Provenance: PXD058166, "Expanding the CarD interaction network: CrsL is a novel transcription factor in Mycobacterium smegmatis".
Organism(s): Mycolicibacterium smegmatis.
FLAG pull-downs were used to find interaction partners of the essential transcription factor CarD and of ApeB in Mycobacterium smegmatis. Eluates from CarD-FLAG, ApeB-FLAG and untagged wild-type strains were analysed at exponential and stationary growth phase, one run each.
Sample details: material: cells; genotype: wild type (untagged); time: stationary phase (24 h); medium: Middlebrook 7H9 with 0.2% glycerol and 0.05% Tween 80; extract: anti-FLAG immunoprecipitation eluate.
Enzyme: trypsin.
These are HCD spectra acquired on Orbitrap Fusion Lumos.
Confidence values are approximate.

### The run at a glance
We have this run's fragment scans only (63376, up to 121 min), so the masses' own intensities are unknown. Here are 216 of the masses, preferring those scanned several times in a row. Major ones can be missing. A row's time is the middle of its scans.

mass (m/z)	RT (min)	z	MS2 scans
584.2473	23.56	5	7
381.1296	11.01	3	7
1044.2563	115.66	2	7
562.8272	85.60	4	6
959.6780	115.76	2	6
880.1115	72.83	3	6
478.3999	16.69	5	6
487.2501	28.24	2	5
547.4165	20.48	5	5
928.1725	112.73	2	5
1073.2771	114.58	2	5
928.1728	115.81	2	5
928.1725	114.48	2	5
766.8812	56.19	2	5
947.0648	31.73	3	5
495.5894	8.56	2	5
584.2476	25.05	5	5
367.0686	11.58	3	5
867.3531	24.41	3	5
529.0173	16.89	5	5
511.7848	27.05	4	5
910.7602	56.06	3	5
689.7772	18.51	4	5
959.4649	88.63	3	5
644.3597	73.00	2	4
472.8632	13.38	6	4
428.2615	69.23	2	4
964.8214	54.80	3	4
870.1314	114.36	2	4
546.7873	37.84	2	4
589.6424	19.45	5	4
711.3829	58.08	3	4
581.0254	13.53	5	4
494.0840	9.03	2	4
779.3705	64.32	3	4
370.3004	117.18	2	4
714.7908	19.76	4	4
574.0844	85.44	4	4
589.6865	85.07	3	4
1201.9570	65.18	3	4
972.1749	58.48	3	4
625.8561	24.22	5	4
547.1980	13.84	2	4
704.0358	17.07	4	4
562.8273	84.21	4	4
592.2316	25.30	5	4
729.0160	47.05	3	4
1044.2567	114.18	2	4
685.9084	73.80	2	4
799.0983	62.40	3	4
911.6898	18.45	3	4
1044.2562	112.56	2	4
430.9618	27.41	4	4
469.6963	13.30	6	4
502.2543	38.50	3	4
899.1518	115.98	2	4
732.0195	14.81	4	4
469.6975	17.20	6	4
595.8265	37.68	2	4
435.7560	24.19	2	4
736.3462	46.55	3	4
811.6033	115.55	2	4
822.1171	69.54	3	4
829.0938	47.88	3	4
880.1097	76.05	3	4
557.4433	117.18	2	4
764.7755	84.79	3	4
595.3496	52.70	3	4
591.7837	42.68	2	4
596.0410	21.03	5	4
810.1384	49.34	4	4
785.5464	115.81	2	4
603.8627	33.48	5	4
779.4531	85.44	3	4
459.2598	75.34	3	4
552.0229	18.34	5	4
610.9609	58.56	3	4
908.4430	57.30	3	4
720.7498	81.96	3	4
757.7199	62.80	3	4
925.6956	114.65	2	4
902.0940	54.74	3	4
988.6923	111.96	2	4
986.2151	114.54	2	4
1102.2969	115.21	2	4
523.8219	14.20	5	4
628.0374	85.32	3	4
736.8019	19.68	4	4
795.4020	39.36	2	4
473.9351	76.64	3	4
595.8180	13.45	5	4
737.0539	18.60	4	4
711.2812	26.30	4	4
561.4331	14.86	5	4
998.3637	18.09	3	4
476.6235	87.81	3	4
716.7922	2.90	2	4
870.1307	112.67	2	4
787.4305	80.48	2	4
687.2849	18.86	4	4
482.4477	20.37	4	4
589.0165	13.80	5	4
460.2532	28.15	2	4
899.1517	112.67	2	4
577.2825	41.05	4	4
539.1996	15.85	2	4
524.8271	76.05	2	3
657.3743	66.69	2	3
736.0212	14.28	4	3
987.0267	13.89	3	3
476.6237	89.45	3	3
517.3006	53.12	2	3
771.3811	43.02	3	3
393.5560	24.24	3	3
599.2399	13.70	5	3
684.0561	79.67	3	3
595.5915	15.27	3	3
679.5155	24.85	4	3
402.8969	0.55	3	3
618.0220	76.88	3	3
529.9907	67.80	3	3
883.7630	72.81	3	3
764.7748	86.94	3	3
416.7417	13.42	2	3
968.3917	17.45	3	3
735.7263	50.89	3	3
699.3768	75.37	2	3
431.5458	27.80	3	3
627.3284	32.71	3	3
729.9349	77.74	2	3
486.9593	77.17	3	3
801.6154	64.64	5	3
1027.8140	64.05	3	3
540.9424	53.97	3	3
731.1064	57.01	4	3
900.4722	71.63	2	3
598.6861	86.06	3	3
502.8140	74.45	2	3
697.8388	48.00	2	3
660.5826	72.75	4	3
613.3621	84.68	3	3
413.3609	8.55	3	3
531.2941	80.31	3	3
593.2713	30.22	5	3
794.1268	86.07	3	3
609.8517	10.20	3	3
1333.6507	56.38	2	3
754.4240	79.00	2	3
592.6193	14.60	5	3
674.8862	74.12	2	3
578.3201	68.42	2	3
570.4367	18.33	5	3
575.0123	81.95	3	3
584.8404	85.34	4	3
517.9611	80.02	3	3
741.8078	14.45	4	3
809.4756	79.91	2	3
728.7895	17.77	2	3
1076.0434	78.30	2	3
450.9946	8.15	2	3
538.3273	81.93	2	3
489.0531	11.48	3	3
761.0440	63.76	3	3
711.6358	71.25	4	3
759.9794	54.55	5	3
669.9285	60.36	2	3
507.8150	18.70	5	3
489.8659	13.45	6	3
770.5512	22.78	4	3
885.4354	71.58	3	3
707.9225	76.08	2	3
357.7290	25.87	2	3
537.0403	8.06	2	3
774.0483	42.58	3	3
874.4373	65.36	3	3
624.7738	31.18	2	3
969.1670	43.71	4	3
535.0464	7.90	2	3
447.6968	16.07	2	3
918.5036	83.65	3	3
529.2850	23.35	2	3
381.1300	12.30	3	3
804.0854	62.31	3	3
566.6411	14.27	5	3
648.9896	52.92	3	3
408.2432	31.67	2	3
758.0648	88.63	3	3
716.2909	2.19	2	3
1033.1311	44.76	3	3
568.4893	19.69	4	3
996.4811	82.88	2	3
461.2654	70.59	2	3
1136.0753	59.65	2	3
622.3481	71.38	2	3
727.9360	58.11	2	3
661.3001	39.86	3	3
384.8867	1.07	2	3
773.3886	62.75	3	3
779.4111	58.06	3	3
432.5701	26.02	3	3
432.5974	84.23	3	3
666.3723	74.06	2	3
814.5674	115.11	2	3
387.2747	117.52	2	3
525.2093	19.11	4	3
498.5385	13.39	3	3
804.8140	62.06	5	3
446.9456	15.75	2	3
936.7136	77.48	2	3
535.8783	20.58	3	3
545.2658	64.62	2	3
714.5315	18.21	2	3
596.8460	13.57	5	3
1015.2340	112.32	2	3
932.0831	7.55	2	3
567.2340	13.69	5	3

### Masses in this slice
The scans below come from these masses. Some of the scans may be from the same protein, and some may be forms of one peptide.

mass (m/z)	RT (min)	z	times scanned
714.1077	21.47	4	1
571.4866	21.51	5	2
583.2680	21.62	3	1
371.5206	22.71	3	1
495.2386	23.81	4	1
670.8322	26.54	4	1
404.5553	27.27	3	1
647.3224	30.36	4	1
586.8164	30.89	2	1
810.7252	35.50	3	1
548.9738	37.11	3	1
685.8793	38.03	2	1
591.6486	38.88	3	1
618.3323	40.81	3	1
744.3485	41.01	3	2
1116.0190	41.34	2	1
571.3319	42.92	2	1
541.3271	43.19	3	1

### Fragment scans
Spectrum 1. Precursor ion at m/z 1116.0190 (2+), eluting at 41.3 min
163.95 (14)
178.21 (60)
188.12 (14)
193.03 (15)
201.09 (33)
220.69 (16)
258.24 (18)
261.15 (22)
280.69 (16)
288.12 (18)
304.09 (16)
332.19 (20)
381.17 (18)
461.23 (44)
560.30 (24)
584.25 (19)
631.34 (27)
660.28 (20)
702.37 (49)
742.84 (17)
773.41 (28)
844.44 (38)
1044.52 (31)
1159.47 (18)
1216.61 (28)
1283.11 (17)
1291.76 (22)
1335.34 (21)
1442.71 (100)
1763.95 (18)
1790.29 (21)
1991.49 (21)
Peak annotations: 1442.71 = y16; 702.37 = y8; 461.23 = y5; 844.44 = y10; 201.09 = internal AE; 1044.52 = y12; 773.41 = y9; 1216.61 = y14; 631.34 = y7; 560.30 = y6; 261.15 = y3; 660.28 = b7; 332.19 = y4; 288.12 = internal AES
Top candidate: GVAESTDEPETAAEAAAAVEAGGK - 0.99
Protein: Protein translocase subunit SecE (secE, I7G5B1)

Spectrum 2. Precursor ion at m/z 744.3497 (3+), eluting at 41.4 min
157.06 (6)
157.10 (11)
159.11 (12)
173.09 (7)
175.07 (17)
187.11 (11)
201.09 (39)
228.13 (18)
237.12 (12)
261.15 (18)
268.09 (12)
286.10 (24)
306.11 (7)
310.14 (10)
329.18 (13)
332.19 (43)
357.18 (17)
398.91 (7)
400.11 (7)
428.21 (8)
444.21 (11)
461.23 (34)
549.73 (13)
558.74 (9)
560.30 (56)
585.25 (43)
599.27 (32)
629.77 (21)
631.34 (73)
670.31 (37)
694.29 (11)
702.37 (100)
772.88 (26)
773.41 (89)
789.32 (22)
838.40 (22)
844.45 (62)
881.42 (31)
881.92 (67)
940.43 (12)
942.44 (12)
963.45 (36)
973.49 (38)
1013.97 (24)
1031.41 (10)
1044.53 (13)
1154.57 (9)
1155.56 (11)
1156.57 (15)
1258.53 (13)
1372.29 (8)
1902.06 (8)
Same neutral mass as scan 1, in a different charge state and at about the same time. The peaks in common include that scan's y4, y5, y6, y7, y8, y9, y10 and y12.
Peak annotations: 702.37 = y8; 773.41 = y9; 631.34 = y7; 844.45 = y10; 560.30 = y6; 332.19 = y4; 201.09 = internal AE; 973.49 = y11; 461.23 = y5; 599.27 = internal PETAAE; 789.32 = b8; 228.13 = b3; 261.15 = y3; 357.18 = b4; 329.18 = a4; 1258.53 = b13; 1044.53 = y12; 157.10 = b2; 187.11 = y2-NH3; 444.21 = b5; 173.09 = internal TA
Top candidate: GVAESTDEPETAAEAAAAVEAGGK - 0.99
Protein: Protein translocase subunit SecE (secE, I7G5B1)

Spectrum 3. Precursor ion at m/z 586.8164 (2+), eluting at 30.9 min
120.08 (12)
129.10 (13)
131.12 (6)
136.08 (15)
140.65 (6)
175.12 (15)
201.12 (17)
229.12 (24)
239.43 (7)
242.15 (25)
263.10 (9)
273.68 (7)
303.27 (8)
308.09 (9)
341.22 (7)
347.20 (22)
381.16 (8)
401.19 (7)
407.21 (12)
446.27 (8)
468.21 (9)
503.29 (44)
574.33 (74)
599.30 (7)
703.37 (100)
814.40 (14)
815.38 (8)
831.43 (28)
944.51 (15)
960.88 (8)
Peak annotations: 703.37 = y7; 574.33 = y6; 503.29 = y5; 831.43 = y8; 242.15 = internal LQ; 229.12 = b2; 347.20 = y3; 201.12 = a2; 944.51 = y9; 175.12 = y1; 814.40 = y8-NH3; 407.21 = y8-H2O^2; 446.27 = y4; 599.30 = b5
Top candidate: LDLQEAGVTAR - 0.99
Protein: Na+/H+ antiporter (MSMEG_4682, A0R1A5)

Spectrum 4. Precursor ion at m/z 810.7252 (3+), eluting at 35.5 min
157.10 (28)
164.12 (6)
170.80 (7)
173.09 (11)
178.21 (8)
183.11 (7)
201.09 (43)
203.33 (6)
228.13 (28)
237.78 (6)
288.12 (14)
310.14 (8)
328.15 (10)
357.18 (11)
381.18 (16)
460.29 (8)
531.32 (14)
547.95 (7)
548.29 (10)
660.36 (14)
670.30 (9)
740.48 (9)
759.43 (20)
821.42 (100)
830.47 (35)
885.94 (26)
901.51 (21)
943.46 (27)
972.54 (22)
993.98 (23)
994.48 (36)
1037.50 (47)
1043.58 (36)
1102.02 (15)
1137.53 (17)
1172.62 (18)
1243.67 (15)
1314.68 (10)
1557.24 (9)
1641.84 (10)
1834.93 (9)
Against scan 2, this peptide measures about 199.13 Da heavier. Shared peaks include scan 2's b2, b3 and b4. Shifted by that mass: that scan's y3 to 460.29 (y5 here), y4 to 531.32 (y6 here), y5 to 660.36 (y7 here), y6 to 759.43 (y8 here), y7 to 830.47 (y9 here).
Peak annotations: 821.42 = y18^2; 1037.50 = y22^2; 201.09 = internal AE; 1043.58 = y12; 994.48 = y21^2+i; 830.47 = y9; 228.13 = b3; 157.10 = b2; 943.46 = y20^2; 885.94 = y19^2; 993.98 = y21^2; 972.54 = y11; 901.51 = y10; 759.43 = y8; 1172.62 = y13; 1137.53 = y24^2; 1102.02 = y23^2; 1243.67 = y14; 531.32 = y6; 288.12 = internal AES; 660.36 = y7; 173.09 = internal TA; 357.18 = b4; 1641.84 = y18; 328.15 = internal PET; 310.14 = internal PET-H2O; 460.29 = y5
Top candidate: GVAESTDEPETAAEAAAAVEAGGKAK - 0.99
Protein: Protein translocase subunit SecE (secE, I7G5B1)

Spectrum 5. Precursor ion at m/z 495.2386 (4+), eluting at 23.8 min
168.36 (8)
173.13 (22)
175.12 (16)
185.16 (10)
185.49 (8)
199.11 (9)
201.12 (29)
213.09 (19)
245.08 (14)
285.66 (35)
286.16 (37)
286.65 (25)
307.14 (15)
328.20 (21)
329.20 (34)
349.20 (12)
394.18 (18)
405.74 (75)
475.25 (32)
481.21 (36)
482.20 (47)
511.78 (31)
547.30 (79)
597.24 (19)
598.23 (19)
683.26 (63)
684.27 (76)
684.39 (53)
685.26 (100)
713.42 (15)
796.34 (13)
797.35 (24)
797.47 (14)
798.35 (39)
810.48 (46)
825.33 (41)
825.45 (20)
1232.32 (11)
Peak annotations: 405.74 = y7^2; 482.20 = b4; 810.48 = y7; 825.33 = b7; 511.78 = y9^2; 175.12 = y1; 713.42 = y6
Top candidate: HTQDVDEMPDPEAPIKR - 0.90
Protein: Na+/H+ antiporter (MSMEG_4682, A0R1A5)

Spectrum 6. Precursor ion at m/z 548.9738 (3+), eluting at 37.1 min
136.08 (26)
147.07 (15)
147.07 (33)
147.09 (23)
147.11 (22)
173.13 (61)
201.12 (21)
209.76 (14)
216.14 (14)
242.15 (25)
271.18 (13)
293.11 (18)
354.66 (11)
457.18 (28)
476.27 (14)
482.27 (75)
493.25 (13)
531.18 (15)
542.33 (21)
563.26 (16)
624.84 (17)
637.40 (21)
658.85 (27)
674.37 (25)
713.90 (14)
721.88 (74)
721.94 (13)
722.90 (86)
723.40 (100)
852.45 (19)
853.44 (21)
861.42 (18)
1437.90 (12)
Peak annotations: 723.40 = y12^2+i; 722.90 = y12^2; 482.27 = y12^3; 173.13 = a2; 674.37 = y11^2; 147.11 = y1; 201.12 = b2; 624.84 = y10^2; 713.90 = y12-H2O^2
Top candidate: SLPVLREDLDRFGK - 0.90
Protein: Uncharacterized protein (MSMEI_1224, I7F7Y9)

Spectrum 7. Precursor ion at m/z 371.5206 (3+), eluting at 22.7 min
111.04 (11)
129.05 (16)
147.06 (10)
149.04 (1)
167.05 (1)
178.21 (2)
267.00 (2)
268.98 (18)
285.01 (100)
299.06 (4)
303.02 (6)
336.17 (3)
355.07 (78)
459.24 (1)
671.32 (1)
Peak annotations: 336.17 = y5^2; 459.24 = y3; 671.32 = y5
Top candidate: NVEVPDHFR - 0.90
Protein: Ribosome hibernation promoting factor (hpf, A0QTK6)

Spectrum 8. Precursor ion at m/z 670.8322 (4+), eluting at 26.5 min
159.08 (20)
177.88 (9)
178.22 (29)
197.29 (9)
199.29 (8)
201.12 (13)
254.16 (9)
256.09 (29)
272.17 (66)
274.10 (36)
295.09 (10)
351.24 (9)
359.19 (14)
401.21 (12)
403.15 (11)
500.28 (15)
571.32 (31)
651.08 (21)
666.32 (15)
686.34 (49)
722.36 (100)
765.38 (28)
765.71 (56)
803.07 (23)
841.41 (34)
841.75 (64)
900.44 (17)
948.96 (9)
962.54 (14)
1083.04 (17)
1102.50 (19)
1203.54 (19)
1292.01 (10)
Peak annotations: 722.36 = y20^3; 272.17 = y2; 841.75 = y23^3+i; 765.71 = y21^3+i; 686.34 = y6; 274.10 = b3; 841.41 = y23^3; 571.32 = y5; 256.09 = b3-H2O; 765.38 = y21^3; 803.07 = y22^3; 159.08 = b2; 1203.54 = y11; 1102.50 = y10; 900.44 = y8; 1083.04 = y20^2; 666.32 = y12^2; 500.28 = y4; 401.21 = y3; 254.16 = y2-H2O
Top candidate: ASDLEPTRPAPVDKTSDDVDAVEPR - 0.99
Protein: Uncharacterized protein (MSMEI_1224, I7F7Y9)

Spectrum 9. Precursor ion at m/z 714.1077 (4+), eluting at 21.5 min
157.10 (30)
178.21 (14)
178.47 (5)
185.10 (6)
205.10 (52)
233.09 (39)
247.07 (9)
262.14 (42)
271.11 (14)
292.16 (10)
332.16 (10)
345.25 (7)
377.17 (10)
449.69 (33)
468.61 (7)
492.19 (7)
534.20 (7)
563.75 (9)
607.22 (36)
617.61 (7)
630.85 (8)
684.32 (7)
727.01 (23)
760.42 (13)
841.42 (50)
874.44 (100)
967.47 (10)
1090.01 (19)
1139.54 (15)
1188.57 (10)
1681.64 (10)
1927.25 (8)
Peak annotations: 874.44 = y24^3; 205.10 = a2; 841.42 = y23^3; 233.09 = b2; 760.42 = y14^2; 332.16 = b3; 630.85 = y11^2; 345.25 = y3
Top candidate: TMVVEDDRESTAGTTPERPHAEVVVK - 0.60
Protein: Ribosome hibernation promoting factor (hpf, A0QTK6), if the peptide is right

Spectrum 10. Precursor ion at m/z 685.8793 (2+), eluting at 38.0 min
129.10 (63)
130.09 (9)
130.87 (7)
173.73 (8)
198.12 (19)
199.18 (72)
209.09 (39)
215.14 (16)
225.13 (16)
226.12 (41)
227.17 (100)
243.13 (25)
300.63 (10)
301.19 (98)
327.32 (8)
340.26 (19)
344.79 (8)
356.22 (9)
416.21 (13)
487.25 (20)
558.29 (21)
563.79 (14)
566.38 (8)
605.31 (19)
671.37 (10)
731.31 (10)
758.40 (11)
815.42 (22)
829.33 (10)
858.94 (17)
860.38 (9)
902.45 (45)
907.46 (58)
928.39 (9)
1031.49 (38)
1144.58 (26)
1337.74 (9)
Peak annotations: 227.17 = b2; 301.19 = y3; 199.18 = a2; 129.10 = y1-H2O; 902.45 = y10; 1031.49 = y11; 1144.58 = y12; 243.13 = internal IE; 815.42 = y9; 558.29 = y6; 487.25 = y5; 340.26 = b3; 215.14 = internal IE-CO; 563.79 = y12-H2O^2; 416.21 = y4; 758.40 = y8; 671.37 = y7; 356.22 = internal LIE; 130.09 = y1-NH3
Top candidate: LLIESGSLAADPGK - 0.99
Protein: Signal transduction histidine-protein kinase/phosphatase MprB (mprB, A0R3I7)

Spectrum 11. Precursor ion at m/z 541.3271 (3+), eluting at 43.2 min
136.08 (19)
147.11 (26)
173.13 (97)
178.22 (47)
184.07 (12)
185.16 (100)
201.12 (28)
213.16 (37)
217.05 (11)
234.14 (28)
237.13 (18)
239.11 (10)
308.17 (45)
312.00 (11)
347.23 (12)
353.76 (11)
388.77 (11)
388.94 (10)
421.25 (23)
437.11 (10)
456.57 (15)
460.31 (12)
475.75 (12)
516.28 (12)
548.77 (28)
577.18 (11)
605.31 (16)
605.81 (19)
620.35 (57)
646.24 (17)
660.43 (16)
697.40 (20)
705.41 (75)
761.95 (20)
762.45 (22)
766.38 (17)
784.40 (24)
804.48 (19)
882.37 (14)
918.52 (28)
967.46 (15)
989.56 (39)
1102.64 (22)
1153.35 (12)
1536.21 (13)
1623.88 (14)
Peak annotations: 185.16 = a2; 173.13 = internal SL-CO; 705.41 = y14^2; 620.35 = y12^2; 308.17 = internal AVH; 989.56 = y10; 213.16 = b2; 201.12 = internal SL; 918.52 = y9; 234.14 = y2; 147.11 = y1; 421.25 = internal LAVH; 762.45 = y15^2+i; 1102.64 = y11; 761.95 = y15^2; 804.48 = y8; 237.13 = internal VH; 660.43 = y6; 460.31 = y4; 347.23 = y3; 516.28 = b11-H2O^2
Top candidate: VLAVHLANGSSLLISK - 0.99
Protein: Signal transduction histidine-protein kinase/phosphatase MprB (mprB, A0R3I7)

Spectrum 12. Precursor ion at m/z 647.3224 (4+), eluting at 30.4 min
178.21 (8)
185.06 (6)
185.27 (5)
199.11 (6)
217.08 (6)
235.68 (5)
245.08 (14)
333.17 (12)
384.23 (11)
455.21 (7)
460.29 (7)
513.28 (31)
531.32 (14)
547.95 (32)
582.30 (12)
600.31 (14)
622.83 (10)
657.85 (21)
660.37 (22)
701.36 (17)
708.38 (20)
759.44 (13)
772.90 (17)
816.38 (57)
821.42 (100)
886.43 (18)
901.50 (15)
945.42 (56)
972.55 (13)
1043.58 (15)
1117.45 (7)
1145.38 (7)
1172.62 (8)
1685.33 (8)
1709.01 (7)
Compared with scan 4, this peptide measures about 156.11 Da heavier. The peaks in common include that scan's y6, y7, y8, y10, y11, y12, y13 and y18^2. Shifted by that mass: scan 4's b3 to 384.23 (b4 here), b4 to 513.28 (b5 here).
Peak annotations: 821.42 = y18^2; 816.38 = b8; 945.42 = b9; 547.95 = y18^3; 513.28 = b5; 660.37 = y7; 657.85 = y15^2; 708.38 = y16^2; 701.36 = b7; 772.90 = y17^2; 901.50 = y10; 1043.58 = y12; 245.08 = internal DE; 600.31 = b6; 531.32 = y6; 972.55 = y11; 759.44 = y8; 582.30 = b6-H2O; 384.23 = b4; 1172.62 = y13; 460.29 = y5; 217.08 = internal ES
Top candidate: RGVAESTDEPETAAEAAAAVEAGGKAK - 0.99
Protein: Protein translocase subunit SecE (secE, I7G5B1)

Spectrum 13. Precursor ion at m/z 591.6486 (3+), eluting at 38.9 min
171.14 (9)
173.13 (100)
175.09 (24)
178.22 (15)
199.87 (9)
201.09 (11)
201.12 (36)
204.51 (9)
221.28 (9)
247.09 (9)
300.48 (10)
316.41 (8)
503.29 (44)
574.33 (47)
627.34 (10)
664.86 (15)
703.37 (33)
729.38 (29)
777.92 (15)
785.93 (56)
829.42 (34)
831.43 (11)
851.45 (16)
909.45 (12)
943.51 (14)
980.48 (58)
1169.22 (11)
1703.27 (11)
Compared with scan 3, this peptide measures about 600.31 Da heavier. Shared peaks include that scan's y5, y6, y7 and y8. Shifted by that mass: that scan's b2 to 829.42 (b7 here).
Peak annotations: 173.13 = internal VT-CO; 785.93 = y14^2; 574.33 = y6; 503.29 = y5; 201.12 = internal VT; 829.42 = b7; 703.37 = y7; 729.38 = y13^2; 175.09 = a2; 851.45 = y15^2; 664.86 = y12^2; 831.43 = y8; 201.09 = internal EA
Top candidate: AMLERLDLQEAGVTAR - 0.99
Protein: Na+/H+ antiporter (MSMEG_4682, A0R1A5)

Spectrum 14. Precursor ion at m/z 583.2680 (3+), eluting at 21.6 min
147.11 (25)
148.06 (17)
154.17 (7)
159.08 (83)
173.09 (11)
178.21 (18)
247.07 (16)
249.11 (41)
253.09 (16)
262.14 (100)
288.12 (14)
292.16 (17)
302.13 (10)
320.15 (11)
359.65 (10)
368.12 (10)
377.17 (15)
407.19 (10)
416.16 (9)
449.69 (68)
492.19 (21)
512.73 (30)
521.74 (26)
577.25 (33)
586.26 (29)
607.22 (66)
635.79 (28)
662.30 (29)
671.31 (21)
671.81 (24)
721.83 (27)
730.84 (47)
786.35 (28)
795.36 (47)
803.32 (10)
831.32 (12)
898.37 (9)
Peak annotations: 159.08 = b2; 795.36 = y15^2; 730.84 = y14^2; 249.11 = y2; 786.35 = y15-H2O^2; 721.83 = y14-H2O^2; 148.06 = y1; 288.12 = b3; 320.15 = y3; 803.32 = b8-H2O; 302.13 = y3-H2O
Top candidate: SAEGFVDDRGGHTVATE - 0.90
Protein: Signal transduction histidine-protein kinase/phosphatase MprB (mprB, A0R3I7)

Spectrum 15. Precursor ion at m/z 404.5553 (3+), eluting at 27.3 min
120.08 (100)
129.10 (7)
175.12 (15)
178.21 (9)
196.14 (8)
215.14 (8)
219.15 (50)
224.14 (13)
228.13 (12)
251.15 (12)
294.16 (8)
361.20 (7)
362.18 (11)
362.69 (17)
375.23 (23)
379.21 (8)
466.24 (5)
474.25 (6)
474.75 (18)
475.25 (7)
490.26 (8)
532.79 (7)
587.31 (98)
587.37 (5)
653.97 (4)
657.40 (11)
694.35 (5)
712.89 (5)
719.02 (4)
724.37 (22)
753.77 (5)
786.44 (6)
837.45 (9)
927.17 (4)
Peak annotations: 120.08 = imm(F); 587.31 = y5; 219.15 = a2; 375.23 = y3; 724.37 = y6; 474.75 = y8-NH3^2; 362.69 = y6^2; 175.12 = y1; 251.15 = internal LH; 228.13 = internal VQ; 837.45 = y7; 490.26 = y4; 379.21 = internal QLH; 294.16 = y5^2; 532.79 = y9^2; 474.25 = y8-H2O^2
Top candidate: FVQLHPDSLR - 0.99
Protein: Uncharacterized protein (MSMEI_1224, I7F7Y9)

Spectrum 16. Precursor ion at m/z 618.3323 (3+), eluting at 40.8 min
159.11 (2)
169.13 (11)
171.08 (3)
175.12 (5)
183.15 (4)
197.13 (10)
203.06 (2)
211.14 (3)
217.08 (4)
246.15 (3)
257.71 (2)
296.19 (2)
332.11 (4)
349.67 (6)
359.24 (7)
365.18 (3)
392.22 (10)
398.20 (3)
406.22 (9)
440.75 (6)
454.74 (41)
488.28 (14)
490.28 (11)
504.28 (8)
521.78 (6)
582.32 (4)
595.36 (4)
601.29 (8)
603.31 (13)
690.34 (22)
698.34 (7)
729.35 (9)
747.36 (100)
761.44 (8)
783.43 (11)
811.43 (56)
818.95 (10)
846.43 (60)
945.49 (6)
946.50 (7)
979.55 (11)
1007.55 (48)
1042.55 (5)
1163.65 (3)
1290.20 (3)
Peak annotations: 747.36 = y7; 846.43 = y8; 811.43 = b7; 1007.55 = b9; 454.74 = b8^2; 690.34 = y6; 488.28 = y4; 603.31 = y5; 783.43 = a7; 169.13 = internal PV-CO; 979.55 = a9; 818.95 = y15^2; 197.13 = internal PV; 406.22 = b7^2; 729.35 = y7-H2O; 761.44 = y14^2; 504.28 = b9^2; 601.29 = b5; 359.24 = y3; 698.34 = b6; 946.50 = y9+i; 521.78 = y10^2; 349.67 = b6^2; 945.49 = y9; 1042.55 = y10; 175.12 = y1; 582.32 = b11^2; 183.15 = internal PI-CO; 217.08 = b2; 332.11 = b3; 365.18 = y7-H2O^2; 211.14 = internal PI; 246.15 = y2; 296.19 = internal PVV; 203.06 = internal SD
Top candidate: TDDLRPIPVVGSDELAR - 0.99
Protein: Signal transduction histidine-protein kinase/phosphatase MprB (mprB, A0R3I7)

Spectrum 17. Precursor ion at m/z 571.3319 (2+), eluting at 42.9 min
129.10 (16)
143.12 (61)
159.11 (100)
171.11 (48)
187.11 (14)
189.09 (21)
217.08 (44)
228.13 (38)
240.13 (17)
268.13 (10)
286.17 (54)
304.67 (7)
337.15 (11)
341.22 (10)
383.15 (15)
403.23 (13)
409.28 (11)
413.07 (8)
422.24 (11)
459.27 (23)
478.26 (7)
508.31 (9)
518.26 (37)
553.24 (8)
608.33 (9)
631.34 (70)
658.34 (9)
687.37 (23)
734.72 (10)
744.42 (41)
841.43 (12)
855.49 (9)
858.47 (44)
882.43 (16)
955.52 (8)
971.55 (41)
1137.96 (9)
Peak annotations: 631.34 = y6; 143.12 = a2; 171.11 = b2; 858.47 = y8; 744.42 = y7; 971.55 = y9; 228.13 = internal LN; 518.26 = y5; 129.10 = y1-H2O; 403.23 = y4; 841.43 = y8-NH3; 341.22 = internal LNL
Top candidate: AVLNLLDNAAK - 0.99
Protein: Signal transduction histidine-protein kinase/phosphatase MprB (mprB, A0R3I7)

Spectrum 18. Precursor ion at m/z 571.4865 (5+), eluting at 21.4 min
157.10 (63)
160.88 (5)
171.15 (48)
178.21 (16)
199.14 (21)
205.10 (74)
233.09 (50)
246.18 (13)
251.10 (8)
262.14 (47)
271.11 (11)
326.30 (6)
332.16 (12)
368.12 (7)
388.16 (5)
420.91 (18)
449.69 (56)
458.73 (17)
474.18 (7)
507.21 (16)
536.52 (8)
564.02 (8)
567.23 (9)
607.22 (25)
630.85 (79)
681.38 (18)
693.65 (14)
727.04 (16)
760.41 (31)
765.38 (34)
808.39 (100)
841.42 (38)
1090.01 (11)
Peak annotations: 808.39 = y22^3; 630.85 = y11^2; 205.10 = a2; 233.09 = b2; 171.15 = internal VV-CO; 841.42 = y23^3; 765.38 = y21^3; 760.41 = y14^2; 199.14 = internal VV; 681.38 = y12^2; 420.91 = y11^3; 727.04 = y20^3; 246.18 = y2; 332.16 = b3
Top candidate: TMVVEDDRESTAGTTPERPHAEVVVK - 0.90
Protein: Ribosome hibernation promoting factor (hpf, A0QTK6)

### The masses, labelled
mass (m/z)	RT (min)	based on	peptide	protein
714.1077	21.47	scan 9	TMVVEDDRESTAGTTPERPHAEVVVK (uncertain)	hpf, if the peptide is right
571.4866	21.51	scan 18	TMVVEDDRESTAGTTPERPHAEVVVK	hpf
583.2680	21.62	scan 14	SAEGFVDDRGGHTVATE	mprB
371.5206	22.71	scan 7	NVEVPDHFR	hpf
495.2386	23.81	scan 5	HTQDVDEMPDPEAPIKR	Na+/H+ antiporter (A0R1A5)
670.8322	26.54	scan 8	ASDLEPTRPAPVDKTSDDVDAVEPR	Uncharacterized protein (I7F7Y9)
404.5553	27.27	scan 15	FVQLHPDSLR	Uncharacterized protein (I7F7Y9)
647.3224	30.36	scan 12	RGVAESTDEPETAAEAAAAVEAGGKAK	secE
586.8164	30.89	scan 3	LDLQEAGVTAR	Na+/H+ antiporter (A0R1A5)
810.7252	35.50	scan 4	GVAESTDEPETAAEAAAAVEAGGKAK	secE
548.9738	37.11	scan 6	SLPVLREDLDRFGK	Uncharacterized protein (I7F7Y9)
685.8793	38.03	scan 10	LLIESGSLAADPGK	mprB
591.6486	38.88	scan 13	AMLERLDLQEAGVTAR	Na+/H+ antiporter (A0R1A5)
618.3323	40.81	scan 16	TDDLRPIPVVGSDELAR	mprB
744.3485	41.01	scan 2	GVAESTDEPETAAEAAAAVEAGGK	secE
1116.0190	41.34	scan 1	GVAESTDEPETAAEAAAAVEAGGK	secE
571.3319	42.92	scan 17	AVLNLLDNAAK	mprB
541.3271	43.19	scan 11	VLAVHLANGSSLLISK	mprB

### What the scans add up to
- Scans 1, 2, 4 and 12: 3 peptides of Protein translocase subunit SecE (secE, I7G5B1). These scans cover residues 44-70 of its 144 residues.
- Scans 3, 5 and 13: 3 peptides of Na+/H+ antiporter (MSMEG_4682, A0R1A5). These scans cover residues 495-511 and 546-561 of its 566 residues.
- Scans 6, 8 and 15: 3 peptides of Uncharacterized protein (MSMEI_1224, I7F7Y9). These scans cover residues 2-26, 93-102 and 349-362 of its 455 residues.
- Scans 7 and 18: 2 peptides of Ribosome hibernation promoting factor (hpf, A0QTK6). These scans cover residues 11-36 and 39-47 of its 230 residues. Scan 9 may belong here too.
- Scans 10, 11, 14, 16 and 17: 5 peptides of Signal transduction histidine-protein kinase/phosphatase MprB (mprB, A0R3I7). These scans cover residues 66-79, 136-151, 206-222, 360-370 and 476-492 of its 492 residues.